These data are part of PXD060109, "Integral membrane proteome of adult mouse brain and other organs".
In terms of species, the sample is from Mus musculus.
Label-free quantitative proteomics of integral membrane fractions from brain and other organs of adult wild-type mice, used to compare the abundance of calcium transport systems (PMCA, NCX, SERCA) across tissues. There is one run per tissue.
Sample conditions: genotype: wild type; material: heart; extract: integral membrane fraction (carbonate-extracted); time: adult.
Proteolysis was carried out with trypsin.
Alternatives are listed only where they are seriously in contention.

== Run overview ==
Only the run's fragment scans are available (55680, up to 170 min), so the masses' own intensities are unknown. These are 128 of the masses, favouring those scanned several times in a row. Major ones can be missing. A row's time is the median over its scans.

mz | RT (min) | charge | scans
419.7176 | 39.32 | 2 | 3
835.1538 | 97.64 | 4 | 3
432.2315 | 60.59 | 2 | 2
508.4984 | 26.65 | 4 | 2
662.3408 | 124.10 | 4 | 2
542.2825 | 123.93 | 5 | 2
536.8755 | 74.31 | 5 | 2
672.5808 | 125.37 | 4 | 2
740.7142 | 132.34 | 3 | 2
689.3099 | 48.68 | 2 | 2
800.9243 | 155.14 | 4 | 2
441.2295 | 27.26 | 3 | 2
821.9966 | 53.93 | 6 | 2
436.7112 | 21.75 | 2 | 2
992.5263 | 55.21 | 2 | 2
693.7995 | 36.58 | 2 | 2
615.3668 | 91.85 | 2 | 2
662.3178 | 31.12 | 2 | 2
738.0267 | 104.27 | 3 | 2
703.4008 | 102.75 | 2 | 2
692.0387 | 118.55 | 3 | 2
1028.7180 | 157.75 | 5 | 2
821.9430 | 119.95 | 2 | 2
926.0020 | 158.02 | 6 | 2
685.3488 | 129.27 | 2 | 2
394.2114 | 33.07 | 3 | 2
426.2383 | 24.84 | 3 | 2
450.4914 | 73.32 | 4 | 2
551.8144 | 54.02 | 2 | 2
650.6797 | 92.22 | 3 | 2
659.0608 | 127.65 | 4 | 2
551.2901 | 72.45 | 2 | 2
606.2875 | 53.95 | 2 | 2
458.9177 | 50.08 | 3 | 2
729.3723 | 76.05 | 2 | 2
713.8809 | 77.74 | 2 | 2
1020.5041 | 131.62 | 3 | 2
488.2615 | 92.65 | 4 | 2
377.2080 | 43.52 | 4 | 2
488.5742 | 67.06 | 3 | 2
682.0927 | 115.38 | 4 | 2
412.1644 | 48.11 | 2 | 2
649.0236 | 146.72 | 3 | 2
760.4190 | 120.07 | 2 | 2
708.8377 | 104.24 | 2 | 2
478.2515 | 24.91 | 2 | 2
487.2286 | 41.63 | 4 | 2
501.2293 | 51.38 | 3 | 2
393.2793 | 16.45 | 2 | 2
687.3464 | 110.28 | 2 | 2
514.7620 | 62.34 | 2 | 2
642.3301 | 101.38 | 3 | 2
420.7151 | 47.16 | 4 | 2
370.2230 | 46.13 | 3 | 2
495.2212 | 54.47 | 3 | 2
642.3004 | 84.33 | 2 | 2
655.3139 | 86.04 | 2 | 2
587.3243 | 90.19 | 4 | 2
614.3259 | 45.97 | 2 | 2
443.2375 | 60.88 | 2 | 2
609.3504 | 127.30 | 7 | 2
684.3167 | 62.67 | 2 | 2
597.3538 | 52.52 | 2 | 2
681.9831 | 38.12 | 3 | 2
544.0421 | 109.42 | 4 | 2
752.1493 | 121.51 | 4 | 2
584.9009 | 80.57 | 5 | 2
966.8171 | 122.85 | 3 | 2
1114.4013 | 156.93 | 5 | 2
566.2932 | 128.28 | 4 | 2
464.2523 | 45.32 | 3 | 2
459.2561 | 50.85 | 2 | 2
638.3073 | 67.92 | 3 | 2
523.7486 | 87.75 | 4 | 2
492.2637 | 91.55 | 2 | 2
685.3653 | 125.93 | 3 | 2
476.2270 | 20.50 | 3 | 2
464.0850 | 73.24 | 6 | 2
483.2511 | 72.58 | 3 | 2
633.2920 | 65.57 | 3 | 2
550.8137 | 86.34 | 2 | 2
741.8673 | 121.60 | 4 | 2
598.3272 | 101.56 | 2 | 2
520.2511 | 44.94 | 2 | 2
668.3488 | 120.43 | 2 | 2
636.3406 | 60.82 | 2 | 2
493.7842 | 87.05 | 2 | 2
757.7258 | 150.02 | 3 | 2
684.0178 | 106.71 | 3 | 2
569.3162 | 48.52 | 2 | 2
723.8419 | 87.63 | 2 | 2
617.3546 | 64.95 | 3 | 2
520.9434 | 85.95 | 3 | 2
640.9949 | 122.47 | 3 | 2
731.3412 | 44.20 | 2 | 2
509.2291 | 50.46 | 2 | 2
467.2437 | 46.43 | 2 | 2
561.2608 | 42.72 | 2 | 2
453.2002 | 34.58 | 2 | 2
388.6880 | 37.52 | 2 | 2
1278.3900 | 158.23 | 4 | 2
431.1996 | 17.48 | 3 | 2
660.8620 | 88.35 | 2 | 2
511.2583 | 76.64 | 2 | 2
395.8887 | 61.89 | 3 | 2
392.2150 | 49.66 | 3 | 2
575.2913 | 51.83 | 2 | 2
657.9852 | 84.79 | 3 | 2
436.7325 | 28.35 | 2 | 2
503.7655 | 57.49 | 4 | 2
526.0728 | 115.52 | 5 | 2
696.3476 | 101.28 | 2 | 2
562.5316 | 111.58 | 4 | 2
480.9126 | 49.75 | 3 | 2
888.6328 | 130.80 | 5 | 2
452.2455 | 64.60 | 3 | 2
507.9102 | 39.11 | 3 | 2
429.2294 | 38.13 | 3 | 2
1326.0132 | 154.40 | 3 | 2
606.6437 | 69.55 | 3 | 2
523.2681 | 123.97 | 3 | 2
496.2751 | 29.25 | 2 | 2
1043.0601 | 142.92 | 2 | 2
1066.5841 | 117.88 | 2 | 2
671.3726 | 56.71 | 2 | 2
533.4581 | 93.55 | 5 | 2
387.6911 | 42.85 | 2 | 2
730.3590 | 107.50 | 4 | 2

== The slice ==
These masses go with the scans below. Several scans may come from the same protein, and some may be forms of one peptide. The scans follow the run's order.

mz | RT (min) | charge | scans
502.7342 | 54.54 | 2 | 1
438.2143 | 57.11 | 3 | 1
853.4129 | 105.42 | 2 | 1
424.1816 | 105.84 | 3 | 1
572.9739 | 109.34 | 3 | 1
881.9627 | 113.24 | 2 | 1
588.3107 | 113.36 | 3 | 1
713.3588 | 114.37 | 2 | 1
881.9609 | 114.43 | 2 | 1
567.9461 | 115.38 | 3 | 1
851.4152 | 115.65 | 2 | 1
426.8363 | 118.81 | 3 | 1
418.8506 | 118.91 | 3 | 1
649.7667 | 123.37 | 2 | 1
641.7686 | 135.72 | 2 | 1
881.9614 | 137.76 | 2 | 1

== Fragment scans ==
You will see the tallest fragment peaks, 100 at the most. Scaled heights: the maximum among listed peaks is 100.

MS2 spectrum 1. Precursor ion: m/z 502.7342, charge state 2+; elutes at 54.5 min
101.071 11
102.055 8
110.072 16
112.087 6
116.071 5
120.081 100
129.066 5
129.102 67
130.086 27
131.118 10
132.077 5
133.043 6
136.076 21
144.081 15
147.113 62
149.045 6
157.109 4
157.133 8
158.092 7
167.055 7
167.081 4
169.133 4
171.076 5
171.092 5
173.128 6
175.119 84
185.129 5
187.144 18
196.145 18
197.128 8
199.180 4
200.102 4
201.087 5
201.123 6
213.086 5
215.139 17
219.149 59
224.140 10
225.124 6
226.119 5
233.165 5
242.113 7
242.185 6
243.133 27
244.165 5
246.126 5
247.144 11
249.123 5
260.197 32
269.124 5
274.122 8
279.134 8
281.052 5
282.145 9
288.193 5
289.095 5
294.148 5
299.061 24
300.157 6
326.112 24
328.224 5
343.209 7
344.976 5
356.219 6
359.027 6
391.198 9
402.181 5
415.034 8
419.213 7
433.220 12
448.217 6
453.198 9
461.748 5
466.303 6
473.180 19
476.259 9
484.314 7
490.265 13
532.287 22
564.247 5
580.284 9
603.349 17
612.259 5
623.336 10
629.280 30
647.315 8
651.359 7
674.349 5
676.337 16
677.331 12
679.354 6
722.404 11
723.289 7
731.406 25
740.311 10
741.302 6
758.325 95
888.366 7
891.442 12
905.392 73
Plausible peptides: {"VFERFC(+47.98)R": "90%"}
From: Creatine kinase S-type, mitochondrial (Ckmt2, Q6P8J7) (or a close relative)
Annotated peaks: imm F at 120.081; y5 at 758.325; y1 at 175.119; y6 at 905.392; a2 at 219.149; y4 at 629.280; y2 at 326.112; b4 at 532.287; y3 at 473.180; int. FER at 433.220; b2 at 247.144; y5-H2O at 740.311; y6(2+) at 453.198; int. FERF at 580.284; imm E at 102.055; y1-NH3 at 158.092; y6-NH3 at 888.366; a5 at 651.359; b5 at 679.354; imm R-NH3 at 112.087; y5-NH3 at 741.302; y4-NH3 at 612.259; y1-H2O at 157.109

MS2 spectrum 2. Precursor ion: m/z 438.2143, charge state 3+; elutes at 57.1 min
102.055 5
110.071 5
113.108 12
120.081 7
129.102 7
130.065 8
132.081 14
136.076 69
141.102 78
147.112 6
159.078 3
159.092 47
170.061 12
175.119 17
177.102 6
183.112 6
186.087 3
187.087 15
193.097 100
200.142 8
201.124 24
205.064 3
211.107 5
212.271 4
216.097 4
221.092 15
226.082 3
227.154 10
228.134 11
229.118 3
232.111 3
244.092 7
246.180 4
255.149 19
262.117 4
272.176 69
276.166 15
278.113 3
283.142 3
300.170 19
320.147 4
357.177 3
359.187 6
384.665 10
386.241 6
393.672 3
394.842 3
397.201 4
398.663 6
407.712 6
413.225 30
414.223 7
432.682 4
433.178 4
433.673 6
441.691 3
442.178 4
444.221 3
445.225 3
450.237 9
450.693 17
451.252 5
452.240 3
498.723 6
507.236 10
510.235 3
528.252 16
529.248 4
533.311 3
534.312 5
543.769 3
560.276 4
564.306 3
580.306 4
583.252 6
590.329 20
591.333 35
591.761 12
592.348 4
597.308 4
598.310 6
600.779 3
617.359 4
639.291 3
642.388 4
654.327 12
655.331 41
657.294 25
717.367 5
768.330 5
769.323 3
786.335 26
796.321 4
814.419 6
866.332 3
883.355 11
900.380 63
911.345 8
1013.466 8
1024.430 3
Plausible peptides: {"IWINEEDHTR": "98%"}
From: Creatine kinase S-type, mitochondrial (Ckmt2, Q6P8J7)
Annotated peaks: a2 at 272.176; y7 at 900.380; imm W at 159.092; y3 at 413.225; y6 at 786.335; y5 at 657.294; b2 at 300.170; y7(2+) at 450.693; y1 at 175.119; y4 at 528.252; y2 at 276.166; y9-NH3(2+) at 591.761; y7-NH3 at 883.355; y6-H2O(2+) at 384.665; y8(2+) at 507.236; y8 at 1013.466; y8-NH3(2+) at 498.723; y6-H2O at 768.330; imm E at 102.055; imm H at 110.071; y7-NH3(2+) at 442.178; y5-H2O(2+) at 320.147; y6(2+) at 393.672; y7-H2O(2+) at 441.691; int. INE at 357.177

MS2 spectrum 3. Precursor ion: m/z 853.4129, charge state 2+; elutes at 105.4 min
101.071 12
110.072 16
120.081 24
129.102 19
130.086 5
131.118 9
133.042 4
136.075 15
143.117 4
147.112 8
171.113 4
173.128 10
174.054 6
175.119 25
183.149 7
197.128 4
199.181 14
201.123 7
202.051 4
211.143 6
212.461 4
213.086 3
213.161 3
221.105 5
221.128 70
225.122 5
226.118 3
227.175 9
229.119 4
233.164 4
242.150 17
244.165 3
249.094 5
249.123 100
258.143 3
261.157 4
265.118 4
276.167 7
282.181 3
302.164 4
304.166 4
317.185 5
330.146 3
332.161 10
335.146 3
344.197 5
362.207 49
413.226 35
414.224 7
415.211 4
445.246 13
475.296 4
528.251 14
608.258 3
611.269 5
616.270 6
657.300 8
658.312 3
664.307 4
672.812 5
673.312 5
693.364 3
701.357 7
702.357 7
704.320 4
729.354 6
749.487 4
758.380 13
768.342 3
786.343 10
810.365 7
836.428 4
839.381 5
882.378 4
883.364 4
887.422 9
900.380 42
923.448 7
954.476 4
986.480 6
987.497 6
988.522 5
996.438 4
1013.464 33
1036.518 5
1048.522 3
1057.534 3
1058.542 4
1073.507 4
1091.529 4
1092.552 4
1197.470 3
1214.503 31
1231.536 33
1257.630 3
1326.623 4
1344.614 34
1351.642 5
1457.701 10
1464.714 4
Compared with scan 2, this peptide measures about 393.19 Da heavier. Shared peaks include that scan's y1, y2, y3, y4, y5, y6, y7 and y8. Moved by the same mass: scan 2's b2 to 693.364 (b5 here).
Plausible peptides: {"TFLIW(+31.99)INEEDHTR": "90%"}
From: Creatine kinase S-type, mitochondrial (Ckmt2, Q6P8J7)
Annotated peaks: b2 at 249.123; a2 at 221.128; b3 at 362.207; y7 at 900.380; y3 at 413.226; y10 at 1344.614; y8 at 1013.464; y9 at 1231.536; y9-NH3 at 1214.503; y1 at 175.119; imm F at 120.081; imm H at 110.072; int. LI-CO at 199.181; y4 at 528.251; int. LIW(+31.99) at 445.246; int. IW(+31.99) at 332.161; y11 at 1457.701; y6 at 786.343; int. LI at 227.175; y5 at 657.300; y2 at 276.167; y9(2+) at 616.270; y11(2+) at 729.354; y10(2+)+i at 673.312; y10(2+) at 672.812; b3-H2O at 344.197; y7-H2O at 882.378; int. FL at 261.157; int. FL-CO at 233.164; b4 at 475.296; int. IW(+31.99)-CO at 304.166; y8-NH3 at 996.438; b5 at 693.364

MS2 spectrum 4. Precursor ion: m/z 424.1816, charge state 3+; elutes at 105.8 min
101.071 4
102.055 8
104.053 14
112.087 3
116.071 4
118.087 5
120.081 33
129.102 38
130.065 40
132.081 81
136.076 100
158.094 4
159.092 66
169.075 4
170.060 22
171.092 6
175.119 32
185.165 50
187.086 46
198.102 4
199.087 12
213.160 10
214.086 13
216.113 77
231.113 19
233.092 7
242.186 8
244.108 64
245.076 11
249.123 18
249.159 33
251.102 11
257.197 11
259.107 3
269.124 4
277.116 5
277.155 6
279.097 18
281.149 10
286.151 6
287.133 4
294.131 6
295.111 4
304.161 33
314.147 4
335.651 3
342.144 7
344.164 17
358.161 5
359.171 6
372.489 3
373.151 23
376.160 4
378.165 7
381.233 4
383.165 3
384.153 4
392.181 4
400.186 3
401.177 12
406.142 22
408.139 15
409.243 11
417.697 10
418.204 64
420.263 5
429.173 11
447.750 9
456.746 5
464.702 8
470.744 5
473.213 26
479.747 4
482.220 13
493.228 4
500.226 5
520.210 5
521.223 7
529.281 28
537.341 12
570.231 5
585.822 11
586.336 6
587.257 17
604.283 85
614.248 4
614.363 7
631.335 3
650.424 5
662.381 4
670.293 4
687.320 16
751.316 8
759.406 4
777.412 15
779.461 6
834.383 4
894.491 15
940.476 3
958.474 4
Plausible peptides: {"GWEFM(+15.99)WNER": "99%"}
From: Creatine kinase S-type, mitochondrial (Ckmt2, Q6P8J7) (or a close relative)
Annotated peaks: y4 at 604.283; a2 at 216.113; imm W at 159.092; b2 at 244.108; y3 at 418.204; y2 at 304.161; imm F at 120.081; y1 at 175.119; b3 at 373.151; y4-NH3 at 587.257; y5-CH4SO(2+) at 344.164; y5-CH4SO at 687.320; imm M at 104.053; y3-NH3 at 401.177; y5 at 751.316; imm E at 102.055; y2-H2O at 286.151; y4-NH3(2+) at 294.131; y2-NH3 at 287.133; y1-NH3 at 158.094; y6-CH4SO at 834.383; y5(2+) at 376.160; imm R-NH3 at 112.087

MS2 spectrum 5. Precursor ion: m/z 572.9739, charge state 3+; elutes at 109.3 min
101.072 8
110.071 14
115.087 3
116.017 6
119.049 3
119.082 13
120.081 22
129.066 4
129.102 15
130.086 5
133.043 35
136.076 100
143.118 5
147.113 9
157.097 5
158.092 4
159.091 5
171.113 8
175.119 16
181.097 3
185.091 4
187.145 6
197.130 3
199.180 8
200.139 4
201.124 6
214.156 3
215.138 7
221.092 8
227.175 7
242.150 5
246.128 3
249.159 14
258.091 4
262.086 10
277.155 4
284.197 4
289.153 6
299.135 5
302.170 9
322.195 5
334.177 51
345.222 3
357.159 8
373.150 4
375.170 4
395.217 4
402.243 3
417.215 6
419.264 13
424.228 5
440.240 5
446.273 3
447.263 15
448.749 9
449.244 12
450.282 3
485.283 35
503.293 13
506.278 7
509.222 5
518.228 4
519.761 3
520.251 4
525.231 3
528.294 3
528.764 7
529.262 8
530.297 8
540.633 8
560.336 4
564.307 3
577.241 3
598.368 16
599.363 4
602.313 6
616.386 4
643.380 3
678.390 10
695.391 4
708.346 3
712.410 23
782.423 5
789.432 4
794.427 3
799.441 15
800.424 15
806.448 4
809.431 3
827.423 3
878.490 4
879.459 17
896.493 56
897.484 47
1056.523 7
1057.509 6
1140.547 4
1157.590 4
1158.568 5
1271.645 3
Plausible peptides: {"LGYILTC(+57.02)PSNLGT(-18.01)GLR": "30%", "anything else": "70%"}
From: Creatine kinase S-type, mitochondrial (Ckmt2, Q6P8J7) (or a close relative), if the peptide is right
Annotated peaks: imm Y at 136.076; y9 at 896.493; b3 at 334.177; y5 at 485.283; imm C(cam) at 133.043; y7 at 712.410; y9-NH3 at 879.459; y1 at 175.119; y6 at 598.368; b4 at 447.263; y8 at 799.441; int. YI-CO at 249.159; a4 at 419.264; int. TC(+57.02) at 262.086; y9(2+) at 448.749; b2 at 171.113; int. LTC(+57.02)-H2O at 357.159; int. IL-CO at 199.180; int. GY at 221.092; y10(2+)+i at 529.262; y10(2+) at 528.764; int. IL at 227.175; y10 at 1056.523; int. LT at 215.138; int. LT-CO at 187.145; a2 at 143.118; int. PS-CO at 157.097; y9-NH3(2+) at 440.240; y8-NH3 at 782.423; int. PSN at 299.135; int. YI at 277.155; y9-H2O at 878.490; b5 at 560.336; y10-NH3(2+) at 520.251; y7-NH3 at 695.391; int. LTC(+57.02) at 375.170; y11 at 1157.590; y1-NH3 at 158.092; int. C(+57.02)P at 258.091; y11-NH3 at 1140.547; int. PS at 185.091; y3 at 345.222; y10-H2O(2+) at 519.761; b6-H2O at 643.380; b12-H2O at 1271.645; int. LT-H2O at 197.130

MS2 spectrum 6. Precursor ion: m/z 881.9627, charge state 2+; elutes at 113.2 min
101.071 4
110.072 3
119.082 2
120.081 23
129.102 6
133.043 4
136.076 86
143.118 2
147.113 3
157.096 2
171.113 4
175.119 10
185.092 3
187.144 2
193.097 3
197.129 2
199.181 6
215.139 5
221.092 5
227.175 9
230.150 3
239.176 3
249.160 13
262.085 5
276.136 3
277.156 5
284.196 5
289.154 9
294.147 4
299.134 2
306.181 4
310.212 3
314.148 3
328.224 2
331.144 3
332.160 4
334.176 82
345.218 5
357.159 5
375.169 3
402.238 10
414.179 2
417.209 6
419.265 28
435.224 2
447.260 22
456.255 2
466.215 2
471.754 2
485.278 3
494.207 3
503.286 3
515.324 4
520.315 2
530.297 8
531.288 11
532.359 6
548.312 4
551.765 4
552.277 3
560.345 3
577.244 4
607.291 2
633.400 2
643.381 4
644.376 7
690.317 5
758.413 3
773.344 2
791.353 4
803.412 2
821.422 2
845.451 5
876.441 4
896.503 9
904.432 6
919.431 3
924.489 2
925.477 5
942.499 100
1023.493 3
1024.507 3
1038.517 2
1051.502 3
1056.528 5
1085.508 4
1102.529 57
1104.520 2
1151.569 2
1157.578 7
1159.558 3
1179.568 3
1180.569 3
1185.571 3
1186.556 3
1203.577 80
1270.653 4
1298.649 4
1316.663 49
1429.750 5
Plausible peptides: {"LGYILTC(+57.02)PSNLGT(+27.99)GLR": "90%"}
From: Creatine kinase S-type, mitochondrial (Ckmt2, Q6P8J7) (or a close relative)
Annotated peaks: y9 at 942.499; imm Y at 136.076; b3 at 334.176; y11 at 1203.577; y10 at 1102.529; y12 at 1316.663; a4 at 419.265; b4 at 447.260; int. YI-CO at 249.160; y5 at 531.288; y1 at 175.119; int. IL at 227.175; y6 at 644.376; int. IL-CO at 199.181; y9-NH3 at 925.477; int. LT at 215.139; int. YI at 277.156; y13 at 1429.750; int. GY at 221.092; y8 at 845.451; int. LTC(+57.02)-H2O at 357.159; int. TC(+57.02) at 262.085; imm C(cam) at 133.043; y10(2+) at 551.765; b6-H2O at 643.381; a3 at 306.181; y12-H2O at 1298.649; b2 at 171.113; y10-NH3 at 1085.508; y11-NH3 at 1186.556; y7 at 758.413; int. PS at 185.092; y11-H2O at 1185.571; int. GY-CO at 193.097; int. ILT-H2O at 310.212; int. LTC(+57.02) at 375.169; b5 at 560.345; int. LT-H2O at 197.129; y4-H2O at 456.255; int. PSN at 299.134; int. LT-CO at 187.144; b7-H2O at 803.412; y9(2+) at 471.754; int. ILT at 328.224; int. PS-CO at 157.096; b7 at 821.422; a2 at 143.118; y9-H2O at 924.489

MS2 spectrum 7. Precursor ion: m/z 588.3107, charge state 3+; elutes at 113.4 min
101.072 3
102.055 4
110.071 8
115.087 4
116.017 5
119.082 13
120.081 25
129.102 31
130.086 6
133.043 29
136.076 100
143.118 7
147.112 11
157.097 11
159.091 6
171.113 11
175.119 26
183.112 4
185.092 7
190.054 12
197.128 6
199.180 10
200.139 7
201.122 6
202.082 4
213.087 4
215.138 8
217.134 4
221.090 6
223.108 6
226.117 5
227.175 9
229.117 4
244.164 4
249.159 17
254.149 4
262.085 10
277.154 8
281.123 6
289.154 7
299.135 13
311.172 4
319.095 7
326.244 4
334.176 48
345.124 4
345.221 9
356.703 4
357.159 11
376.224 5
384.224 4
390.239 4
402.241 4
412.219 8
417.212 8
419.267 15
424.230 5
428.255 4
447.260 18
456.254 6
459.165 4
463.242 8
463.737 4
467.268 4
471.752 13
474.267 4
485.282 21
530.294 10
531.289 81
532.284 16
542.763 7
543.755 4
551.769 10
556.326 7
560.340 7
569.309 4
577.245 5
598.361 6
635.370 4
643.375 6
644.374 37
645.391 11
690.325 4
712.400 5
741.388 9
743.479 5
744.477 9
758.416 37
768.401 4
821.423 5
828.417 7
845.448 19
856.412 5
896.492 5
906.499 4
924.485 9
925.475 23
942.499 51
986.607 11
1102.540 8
The same neutral mass as scan 6, in a different charge state and at about the same time. The peaks in common include that scan's y5, y6, y7, y8, y9, y9(2+), y10 and y10(2+).
Plausible peptides: {"LGYILTC(+57.02)PSNLGT(+27.99)GLR": "90%"}
From: Creatine kinase S-type, mitochondrial (Ckmt2, Q6P8J7) (or a close relative)
Annotated peaks: imm Y at 136.076; y5 at 531.289; y9 at 942.499; b3 at 334.176; y7 at 758.416; y6 at 644.374; imm C(cam) at 133.043; y1 at 175.119; y9-NH3 at 925.475; y8 at 845.448; b4 at 447.260; int. YI-CO at 249.159; a4 at 419.267; y9(2+) at 471.752; int. PSN at 299.135; b2 at 171.113; int. PS-CO at 157.097; y10(2+) at 551.769; int. IL-CO at 199.180; int. TC(+57.02) at 262.085; y9-H2O at 924.485; y3 at 345.221; int. IL at 227.175; y7-NH3 at 741.388; int. YI at 277.154; y9-NH3(2+) at 463.242; int. LT at 215.138; int. PSNL at 412.219; y10 at 1102.540; y8-NH3 at 828.417; int. PS at 185.092; y10-H2O(2+) at 542.763; a2 at 143.118; b5 at 560.340; int. PSN-H2O at 281.123; int. GY at 221.090; int. LT-H2O at 197.128; b6-H2O at 643.375; y4-H2O at 456.254; b7 at 821.423; y4 at 474.267; int. C(+57.02)PS at 345.124; int. C(+57.02)PSN at 459.165; int. SN at 202.082; int. YIL at 390.239

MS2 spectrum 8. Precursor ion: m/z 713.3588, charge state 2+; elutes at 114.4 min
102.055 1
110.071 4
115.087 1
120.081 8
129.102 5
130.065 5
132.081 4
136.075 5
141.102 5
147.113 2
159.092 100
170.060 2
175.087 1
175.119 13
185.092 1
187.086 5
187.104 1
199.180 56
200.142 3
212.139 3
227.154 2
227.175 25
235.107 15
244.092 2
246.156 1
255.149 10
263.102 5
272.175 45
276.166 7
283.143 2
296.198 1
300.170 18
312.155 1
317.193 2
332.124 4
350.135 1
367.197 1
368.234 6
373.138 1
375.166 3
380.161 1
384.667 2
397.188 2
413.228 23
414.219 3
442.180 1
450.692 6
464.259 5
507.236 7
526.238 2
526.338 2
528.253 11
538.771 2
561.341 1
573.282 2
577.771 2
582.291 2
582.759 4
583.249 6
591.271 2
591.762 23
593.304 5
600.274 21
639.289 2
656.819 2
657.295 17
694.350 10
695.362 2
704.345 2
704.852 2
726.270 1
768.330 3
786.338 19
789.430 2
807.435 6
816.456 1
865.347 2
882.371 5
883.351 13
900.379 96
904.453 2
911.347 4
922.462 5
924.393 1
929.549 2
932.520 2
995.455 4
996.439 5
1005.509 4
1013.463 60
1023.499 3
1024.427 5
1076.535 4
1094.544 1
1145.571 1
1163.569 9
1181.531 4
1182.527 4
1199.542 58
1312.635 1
Against scan 2, this peptide measures about 113.08 Da heavier. Shared peaks include that scan's y3, y4, y5, y6, y7, y7(2+), y8 and y8(2+).
Plausible peptides: {"LIWINEEDHTR": "99%"}
From: Creatine kinase S-type, mitochondrial (Ckmt2, Q6P8J7)
Annotated peaks: imm W at 159.092; y7 at 900.379; y8 at 1013.463; y9 at 1199.542; a2 at 199.180; int. IW-CO at 272.175; b2 at 227.175; y3 at 413.228; y9-NH3(2+) at 591.762; y9(2+) at 600.274; y6 at 786.338; int. IW at 300.170; y5 at 657.295; y1 at 175.119; y7-NH3 at 883.351; y4 at 528.253; y2 at 276.166; y8(2+) at 507.236; y7(2+) at 450.692; y8-NH3 at 996.439; y7-H2O at 882.371; y8-H2O at 995.455; imm H at 110.071; y9-NH3 at 1182.527; y9-H2O at 1181.531; y6-H2O at 768.330; y10(2+) at 656.819; y9-H2O(2+) at 591.271; precursor-NH3(2+) at 704.852; y5-H2O at 639.289; int. NE at 244.092; b4 at 526.338; y6-H2O(2+) at 384.667; imm E at 102.055; y7-NH3(2+) at 442.180; y10 at 1312.635; int. NEE at 373.138

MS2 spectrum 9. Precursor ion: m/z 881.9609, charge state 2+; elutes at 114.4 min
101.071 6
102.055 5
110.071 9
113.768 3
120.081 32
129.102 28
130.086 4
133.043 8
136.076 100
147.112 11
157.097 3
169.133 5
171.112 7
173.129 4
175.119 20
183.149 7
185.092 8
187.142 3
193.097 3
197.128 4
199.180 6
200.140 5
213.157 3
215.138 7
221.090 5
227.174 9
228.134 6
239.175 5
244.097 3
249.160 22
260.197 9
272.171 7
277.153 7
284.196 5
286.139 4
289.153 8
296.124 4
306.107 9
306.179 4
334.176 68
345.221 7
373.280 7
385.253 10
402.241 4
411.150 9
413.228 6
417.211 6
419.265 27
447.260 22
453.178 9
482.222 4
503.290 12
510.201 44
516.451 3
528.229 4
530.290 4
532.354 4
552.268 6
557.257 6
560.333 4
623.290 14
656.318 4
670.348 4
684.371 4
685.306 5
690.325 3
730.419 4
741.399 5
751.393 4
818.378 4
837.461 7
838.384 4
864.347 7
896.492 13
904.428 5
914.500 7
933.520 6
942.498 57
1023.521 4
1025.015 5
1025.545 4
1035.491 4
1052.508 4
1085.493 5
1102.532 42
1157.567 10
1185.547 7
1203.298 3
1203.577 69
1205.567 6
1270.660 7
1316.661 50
Same neutral mass as scan 7, in a different charge state. A modification may sit on another residue here, which would move the fragments between the two sites. The peaks in common include that scan's b2, b3, b4, y1, y3, y9 and y10.
Plausible peptides: {"LGYILTC(+57.02)PS(+27.99)NLGTGLR": "85%", "anything else": "15%"}
From: Creatine kinase S-type, mitochondrial (Ckmt2, Q6P8J7) (or a close relative)
Annotated peaks: imm Y at 136.076; y11 at 1203.577; b3 at 334.176; y9 at 942.498; y12 at 1316.661; y10 at 1102.532; a4 at 419.265; b4 at 447.260; int. YI-CO at 249.160; y1 at 175.119; y5 at 503.290; int. IL at 227.174; imm C(cam) at 133.043; int. YI at 277.153; int. LT at 215.138; b2 at 171.112; y3 at 345.221; int. IL-CO at 199.180; int. NL at 228.134; int. GY at 221.090; int. NL-CO at 200.140; y10-NH3 at 1085.493; int. LT-H2O at 197.128; y7 at 730.419; a3 at 306.179; int. GY-CO at 193.097; int. LT-CO at 187.142

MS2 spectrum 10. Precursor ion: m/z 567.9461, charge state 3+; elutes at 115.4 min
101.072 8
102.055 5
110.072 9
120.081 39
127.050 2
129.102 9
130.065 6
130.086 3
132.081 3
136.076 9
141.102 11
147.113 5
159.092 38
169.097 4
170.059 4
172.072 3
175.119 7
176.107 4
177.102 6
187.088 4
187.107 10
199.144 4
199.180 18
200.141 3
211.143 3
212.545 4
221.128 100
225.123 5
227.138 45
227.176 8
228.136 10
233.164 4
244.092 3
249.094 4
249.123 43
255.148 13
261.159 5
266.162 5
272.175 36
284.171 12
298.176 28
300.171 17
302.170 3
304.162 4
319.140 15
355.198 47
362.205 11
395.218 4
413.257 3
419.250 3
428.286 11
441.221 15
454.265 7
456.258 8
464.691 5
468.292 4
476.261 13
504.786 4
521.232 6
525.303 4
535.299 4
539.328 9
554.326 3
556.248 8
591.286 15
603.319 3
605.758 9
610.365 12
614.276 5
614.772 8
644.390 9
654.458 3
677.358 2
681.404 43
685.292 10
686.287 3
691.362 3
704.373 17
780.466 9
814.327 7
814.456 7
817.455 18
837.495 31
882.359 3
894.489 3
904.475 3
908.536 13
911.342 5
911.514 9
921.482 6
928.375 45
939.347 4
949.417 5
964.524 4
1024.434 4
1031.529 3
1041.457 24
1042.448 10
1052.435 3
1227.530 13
Relative to scan 3, the neutral mass is about 3.99 Da lighter. The peaks in common include scan 3's b2, b3 and y1. Shifted by that mass, divided by the ion's charge: scan 3's y9 to 1227.530, y9(2+) to 614.276.
Plausible peptides: {"TFLIWINEEDHT(+27.99)R": "90%"}
From: Creatine kinase S-type, mitochondrial (Ckmt2, Q6P8J7)
Annotated peaks: a2 at 221.128; y7 at 928.375; b2 at 249.123; imm F at 120.081; imm W at 159.092; y8 at 1041.457; y3 at 441.221; y9 at 1227.530; b3 at 362.205; y5 at 685.292; imm H at 110.072; y9-NH3(2+) at 605.758; y4 at 556.248; y9(2+)+i at 614.772; y1 at 175.119; y6 at 814.327; y8(2+) at 521.232; y9(2+) at 614.276; imm E at 102.055; y7(2+) at 464.691; y7-NH3 at 911.342; y8-NH3 at 1024.434; y2 at 304.162; int. LIW at 413.257

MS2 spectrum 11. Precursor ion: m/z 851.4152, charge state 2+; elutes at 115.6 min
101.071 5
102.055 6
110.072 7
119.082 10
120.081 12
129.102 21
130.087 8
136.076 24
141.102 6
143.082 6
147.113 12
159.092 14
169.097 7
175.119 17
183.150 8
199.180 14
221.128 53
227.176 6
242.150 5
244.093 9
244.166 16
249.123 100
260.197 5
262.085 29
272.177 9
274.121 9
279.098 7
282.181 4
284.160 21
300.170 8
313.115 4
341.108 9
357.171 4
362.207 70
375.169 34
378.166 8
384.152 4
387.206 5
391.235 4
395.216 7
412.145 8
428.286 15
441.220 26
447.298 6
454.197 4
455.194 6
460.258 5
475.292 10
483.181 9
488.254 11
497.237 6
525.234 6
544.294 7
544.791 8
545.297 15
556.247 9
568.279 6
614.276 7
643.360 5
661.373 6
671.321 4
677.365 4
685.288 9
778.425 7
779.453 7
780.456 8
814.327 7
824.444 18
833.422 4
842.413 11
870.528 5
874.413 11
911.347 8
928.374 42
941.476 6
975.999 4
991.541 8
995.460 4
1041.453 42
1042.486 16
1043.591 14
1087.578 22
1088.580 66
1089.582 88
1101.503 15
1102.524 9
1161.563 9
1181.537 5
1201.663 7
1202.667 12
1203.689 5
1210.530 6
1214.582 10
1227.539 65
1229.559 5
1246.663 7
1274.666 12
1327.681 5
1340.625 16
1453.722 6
The same neutral mass as scan 10, at another charge and at about the same time. The peaks in common include that scan's y3, y4, y5, y6, y7, y8, y9 and y9(2+).
Plausible peptides: {"TFLIWINEEDHT(+27.99)R": "90%"}
From: Creatine kinase S-type, mitochondrial (Ckmt2, Q6P8J7)
Annotated peaks: b2 at 249.123; b3 at 362.207; y9 at 1227.539; a2 at 221.128; y7 at 928.374; y8 at 1041.453; y3 at 441.220; y1 at 175.119; y10 at 1340.625; imm W at 159.092; imm F at 120.081; precursor-H2O(2+) at 842.413; b4 at 475.292; y5 at 685.288; y4 at 556.247; y7-NH3 at 911.347; y6 at 814.327; y9(2+) at 614.276; imm H at 110.072; b5 at 661.373; a4 at 447.298; imm E at 102.055; b5-H2O at 643.360

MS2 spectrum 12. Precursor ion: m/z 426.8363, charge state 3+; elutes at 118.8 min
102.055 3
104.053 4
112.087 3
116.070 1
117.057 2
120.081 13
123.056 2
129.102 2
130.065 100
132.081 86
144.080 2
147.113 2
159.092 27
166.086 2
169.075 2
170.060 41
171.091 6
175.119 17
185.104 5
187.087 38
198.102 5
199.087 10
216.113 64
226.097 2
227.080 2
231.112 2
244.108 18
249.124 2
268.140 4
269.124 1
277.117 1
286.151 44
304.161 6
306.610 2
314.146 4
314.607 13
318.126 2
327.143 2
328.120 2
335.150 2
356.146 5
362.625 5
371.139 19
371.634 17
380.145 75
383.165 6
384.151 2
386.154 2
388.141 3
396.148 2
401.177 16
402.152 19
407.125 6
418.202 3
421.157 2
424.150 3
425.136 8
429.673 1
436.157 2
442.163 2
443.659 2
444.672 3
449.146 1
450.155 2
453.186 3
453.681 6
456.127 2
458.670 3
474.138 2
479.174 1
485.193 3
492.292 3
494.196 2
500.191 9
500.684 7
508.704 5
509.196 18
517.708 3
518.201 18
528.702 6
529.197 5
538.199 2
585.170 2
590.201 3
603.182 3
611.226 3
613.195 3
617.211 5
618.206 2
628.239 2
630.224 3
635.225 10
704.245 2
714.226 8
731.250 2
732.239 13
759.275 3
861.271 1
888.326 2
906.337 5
Against scan 4, this peptide measures about 7.96 Da heavier. The peaks in common include scan 4's b2 and y1. Shifted by that mass, divided by the ion's charge: scan 4's y5 to 759.275, y5(2+) to 380.145.
Plausible peptides: {"GWEFMWNER + an aluminium ion in place of three protons (+23.958 Da) (site open)": "90%"}
From: Creatine kinase S-type, mitochondrial (Ckmt2, Q6P8J7) (or a close relative)
Annotated peaks: y5(2+) at 380.145; a2 at 216.113; imm W at 159.092; y5-H2O(2+) at 371.139; y7-H2O(2+) at 509.196; y7(2+) at 518.201; b2 at 244.108; y5-NH3(2+) at 371.634; y1 at 175.119; imm F at 120.081; y3-NH3 at 425.136; y6(2+) at 453.681; imm M at 104.053; y6-H2O(2+) at 444.672; imm E at 102.055; y5 at 759.275; imm R-NH3 at 112.087; y3-H2O at 424.150; int. MWNE(+23.96) at 585.170; y2 at 328.120; y4 at 628.239; y3 at 442.163; precursor-NH3(3+) at 421.157; b2-H2O at 226.097

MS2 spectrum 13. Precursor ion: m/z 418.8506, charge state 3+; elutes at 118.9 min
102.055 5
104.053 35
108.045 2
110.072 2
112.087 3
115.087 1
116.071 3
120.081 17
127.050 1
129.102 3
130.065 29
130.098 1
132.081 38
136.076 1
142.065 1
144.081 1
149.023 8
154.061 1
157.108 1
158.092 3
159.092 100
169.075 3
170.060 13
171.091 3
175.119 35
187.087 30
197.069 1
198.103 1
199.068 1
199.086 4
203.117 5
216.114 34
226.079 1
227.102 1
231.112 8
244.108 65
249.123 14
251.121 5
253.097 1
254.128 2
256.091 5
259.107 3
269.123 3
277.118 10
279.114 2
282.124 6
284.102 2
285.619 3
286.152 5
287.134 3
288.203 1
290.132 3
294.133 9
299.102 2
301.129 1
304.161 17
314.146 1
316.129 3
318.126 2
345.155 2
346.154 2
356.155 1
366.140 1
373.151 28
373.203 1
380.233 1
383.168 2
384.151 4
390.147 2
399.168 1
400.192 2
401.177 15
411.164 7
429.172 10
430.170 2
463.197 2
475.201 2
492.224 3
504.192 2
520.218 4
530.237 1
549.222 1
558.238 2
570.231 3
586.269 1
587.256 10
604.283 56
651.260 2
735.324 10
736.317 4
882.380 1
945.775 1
Compared with scan 4, this peptide measures about 15.99 Da lighter. The peaks in common include that scan's b2, b3, y1, y2 and y4. Shifted by that mass: scan 4's y5 to 735.324.
Plausible peptides: {"GWEFMWNER": "99%"}
From: Creatine kinase S-type, mitochondrial (Ckmt2, Q6P8J7) (or a close relative)
Annotated peaks: imm W at 159.092; b2 at 244.108; y4 at 604.283; y1 at 175.119; imm M at 104.053; a2 at 216.114; b3 at 373.151; y2 at 304.161; imm F at 120.081; y3-NH3 at 401.177; int. EF-CO at 249.123; int. EF at 277.118; y5 at 735.324; y4-NH3 at 587.256; y4-NH3(2+) at 294.133; int. FM-CO at 251.121; imm E at 102.055; y2-H2O at 286.152; b4 at 520.218; int. EF-H2O at 259.107; y1-NH3 at 158.092; int. WE at 316.129; y2-NH3 at 287.134; imm R-NH3 at 112.087; a4 at 492.224; int. MW-CO at 290.132; int. MW at 318.126; int. WNE at 430.170; int. FM at 279.114; a3 at 345.155; y3-H2O at 400.192; int. WEF at 463.197; b5 at 651.260; int. WN at 301.129; y4-H2O at 586.269; y1-H2O at 157.108

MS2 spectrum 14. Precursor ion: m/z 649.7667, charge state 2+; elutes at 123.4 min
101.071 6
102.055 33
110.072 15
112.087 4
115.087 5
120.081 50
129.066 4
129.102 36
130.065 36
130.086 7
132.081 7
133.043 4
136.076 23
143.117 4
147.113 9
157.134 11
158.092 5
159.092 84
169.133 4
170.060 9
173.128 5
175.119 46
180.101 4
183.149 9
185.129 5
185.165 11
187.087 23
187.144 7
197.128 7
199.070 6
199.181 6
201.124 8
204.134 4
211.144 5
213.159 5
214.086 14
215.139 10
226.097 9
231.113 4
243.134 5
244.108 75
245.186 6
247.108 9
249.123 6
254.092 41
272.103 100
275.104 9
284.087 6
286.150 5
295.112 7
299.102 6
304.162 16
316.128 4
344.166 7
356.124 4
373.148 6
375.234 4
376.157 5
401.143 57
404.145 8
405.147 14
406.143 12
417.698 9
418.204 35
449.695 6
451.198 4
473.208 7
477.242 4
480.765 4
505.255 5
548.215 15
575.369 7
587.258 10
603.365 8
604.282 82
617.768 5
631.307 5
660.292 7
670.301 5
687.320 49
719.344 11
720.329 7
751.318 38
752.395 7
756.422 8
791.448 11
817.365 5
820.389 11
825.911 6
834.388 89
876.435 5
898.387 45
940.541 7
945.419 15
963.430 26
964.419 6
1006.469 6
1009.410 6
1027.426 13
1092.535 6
Against scan 4, the neutral mass is about 28.00 Da heavier. The peaks in common include scan 4's y1, y2, y3, y4 and y5. Shifted by that mass: scan 4's b2 to 272.103, b3 to 401.143.
Plausible peptides: {"(+27.99)-GWEFM(+15.99)WNER": "90%"}
From: Creatine kinase S-type, mitochondrial (Ckmt2, Q6P8J7) (or a close relative)
Annotated peaks: b2 at 272.103; y6-CH4SO at 834.388; imm W at 159.092; y4 at 604.282; a2 at 244.108; b3 at 401.143; imm F at 120.081; y5-CH4SO at 687.320; y1 at 175.119; y6 at 898.387; b2-H2O at 254.092; y5 at 751.318; y3 at 418.204; imm E at 102.055; y7-CH4SO at 963.430; y2 at 304.162; b4 at 548.215; y7 at 1027.426; y4-NH3 at 587.258; y6-CH4SO(2+) at 417.698; int. FM(+15.99) at 295.112; y7-H2O at 1009.410; a3 at 373.148; y6(2+) at 449.695; y1-NH3 at 158.092; y2-H2O at 286.150; precursor-CH4SO(2+) at 617.768; int. WE at 316.128; imm R-NH3 at 112.087

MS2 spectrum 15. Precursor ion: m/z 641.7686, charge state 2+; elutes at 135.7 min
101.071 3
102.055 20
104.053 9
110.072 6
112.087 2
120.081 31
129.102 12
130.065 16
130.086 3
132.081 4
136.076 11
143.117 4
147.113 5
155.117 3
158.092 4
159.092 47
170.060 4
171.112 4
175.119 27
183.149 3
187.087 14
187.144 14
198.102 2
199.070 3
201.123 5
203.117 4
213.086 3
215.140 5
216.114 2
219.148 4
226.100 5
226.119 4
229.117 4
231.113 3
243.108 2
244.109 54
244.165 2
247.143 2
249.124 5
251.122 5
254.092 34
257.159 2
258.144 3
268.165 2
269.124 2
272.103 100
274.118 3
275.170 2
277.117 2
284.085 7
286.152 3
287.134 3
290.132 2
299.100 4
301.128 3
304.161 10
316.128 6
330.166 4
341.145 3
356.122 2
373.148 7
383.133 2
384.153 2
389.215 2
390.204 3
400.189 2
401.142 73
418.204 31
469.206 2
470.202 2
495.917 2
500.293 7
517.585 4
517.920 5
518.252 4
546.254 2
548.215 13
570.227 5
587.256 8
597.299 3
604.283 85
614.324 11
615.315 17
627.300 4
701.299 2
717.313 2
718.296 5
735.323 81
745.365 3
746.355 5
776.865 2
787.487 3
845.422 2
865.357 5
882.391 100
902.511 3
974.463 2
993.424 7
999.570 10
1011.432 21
Against scan 14, this peptide measures about 16.00 Da lighter. Recurring here: that scan's b2, b3, b4, y1, y2, y3 and y4. Shifted by that mass: scan 14's y5 to 735.323, y6 to 882.391, y7 to 1011.432.
Plausible peptides: {"(+27.99)-GWEFMWNER": "90%"}
From: Creatine kinase S-type, mitochondrial (Ckmt2, Q6P8J7) (or a close relative)
Annotated peaks: y6 at 882.391; b2 at 272.103; y4 at 604.283; y5 at 735.323; b3 at 401.142; a2 at 244.109; imm W at 159.092; b2-H2O at 254.092; y3 at 418.204; imm F at 120.081; y1 at 175.119; y7 at 1011.432; imm E at 102.055; b4 at 548.215; y2 at 304.161; imm M at 104.053; y4-NH3 at 587.256; a3 at 373.148; y7-H2O at 993.424; int. WE at 316.128; y5-NH3 at 718.296; y6-NH3 at 865.357; int. EF-CO at 249.124; y1-NH3 at 158.092; y2-NH3 at 287.134; int. WN at 301.128; y2-H2O at 286.152; imm R-NH3 at 112.087; y5-H2O at 717.313; b3-H2O at 383.133; int. EF at 277.117; y3-H2O at 400.189

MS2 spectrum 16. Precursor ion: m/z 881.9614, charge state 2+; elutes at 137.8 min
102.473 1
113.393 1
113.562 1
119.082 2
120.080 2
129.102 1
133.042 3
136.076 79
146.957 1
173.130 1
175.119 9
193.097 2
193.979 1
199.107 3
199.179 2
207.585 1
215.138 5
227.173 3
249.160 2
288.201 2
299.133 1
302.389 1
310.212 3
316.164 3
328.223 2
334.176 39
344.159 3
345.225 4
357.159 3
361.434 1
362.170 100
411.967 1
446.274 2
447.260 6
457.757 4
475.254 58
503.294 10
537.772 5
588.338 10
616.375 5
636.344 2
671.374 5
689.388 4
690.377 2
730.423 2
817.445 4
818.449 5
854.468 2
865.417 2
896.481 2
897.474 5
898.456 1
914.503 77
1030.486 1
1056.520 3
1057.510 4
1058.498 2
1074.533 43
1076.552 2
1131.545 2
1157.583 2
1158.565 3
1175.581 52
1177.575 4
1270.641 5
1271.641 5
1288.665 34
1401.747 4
The same precursor as scan 9, but 23 min later. A modification may sit on another residue here, which would move the fragments between the two sites. The peaks in common include that scan's y1, y3, y5 and y7.
Plausible peptides: {"(+27.99)-LGYILTC(+57.02)PSNLGTGLR": "85%", "anything else": "15%"}
From: Creatine kinase S-type, mitochondrial (Ckmt2, Q6P8J7) (or a close relative)
Annotated peaks: b3 at 362.170; imm Y at 136.076; y9 at 914.503; b4 at 475.254; y11 at 1175.581; y10 at 1074.533; a3 at 334.176; y12 at 1288.665; b5 at 588.338; y5 at 503.294; y1 at 175.119; a4 at 447.260; b6-H2O at 671.374; y12-NH3 at 1271.641; y9-NH3 at 897.474; y6 at 616.375; int. LT at 215.138; y10(2+) at 537.772; y12-H2O at 1270.641; y10-NH3 at 1057.510; y13 at 1401.747; b6 at 689.388; y3 at 345.225; y9(2+) at 457.757; y8 at 817.445; imm C(cam) at 133.042; y10-H2O at 1056.520; b3-H2O at 344.159; y11-NH3 at 1158.565; b2 at 199.107; int. ILT-H2O at 310.212; int. IL at 227.173; int. IL-CO at 199.179; int. ILT at 328.223; y7 at 730.423; y11-H2O at 1157.583; y2 at 288.201; y4 at 446.274; int. PSN at 299.133

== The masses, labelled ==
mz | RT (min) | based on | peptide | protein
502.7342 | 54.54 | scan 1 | VFERFC(+47.98)R | Ckmt2 (or a close relative)
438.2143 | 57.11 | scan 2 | IWINEEDHTR | Ckmt2
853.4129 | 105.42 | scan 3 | TFLIW(+31.99)INEEDHTR | Ckmt2
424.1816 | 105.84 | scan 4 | GWEFM(+15.99)WNER | Ckmt2 (or a close relative)
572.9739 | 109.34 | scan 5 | LGYILTC(+57.02)PSNLGT(-18.01)GLR (only a guess) | Ckmt2 (or a close relative), if the peptide is right
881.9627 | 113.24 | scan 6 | LGYILTC(+57.02)PSNLGT(+27.99)GLR | Ckmt2 (or a close relative)
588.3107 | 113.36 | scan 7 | LGYILTC(+57.02)PSNLGT(+27.99)GLR | Ckmt2 (or a close relative)
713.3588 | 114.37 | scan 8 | LIWINEEDHTR | Ckmt2
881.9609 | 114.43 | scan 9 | LGYILTC(+57.02)PS(+27.99)NLGTGLR | Ckmt2 (or a close relative)
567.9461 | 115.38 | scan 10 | TFLIWINEEDHT(+27.99)R | Ckmt2
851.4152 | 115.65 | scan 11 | TFLIWINEEDHT(+27.99)R | Ckmt2
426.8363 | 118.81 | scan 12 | GWEFMWNER plus an aluminium ion in place of three protons (+23.958 Da), site not determined | Ckmt2 (or a close relative)
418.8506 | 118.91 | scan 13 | GWEFMWNER | Ckmt2 (or a close relative)
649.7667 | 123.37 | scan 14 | (+27.99)-GWEFM(+15.99)WNER | Ckmt2 (or a close relative)
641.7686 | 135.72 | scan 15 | (+27.99)-GWEFMWNER | Ckmt2 (or a close relative)
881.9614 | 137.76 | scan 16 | (+27.99)-LGYILTC(+57.02)PSNLGTGLR | Ckmt2 (or a close relative)

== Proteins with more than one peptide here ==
- Scans 1, 2, 3, 4, 6, 7, 8, 9, 10, 11, 12, 13, 14, 15 and 16: 6 peptides of Creatine kinase S-type, mitochondrial (Ckmt2, Q6P8J7). These scans cover residues 258-270, 283-289 and 302-326 of its 419 residues. 3 of the peptides could also come from a close relative. Scan 5 may belong here too.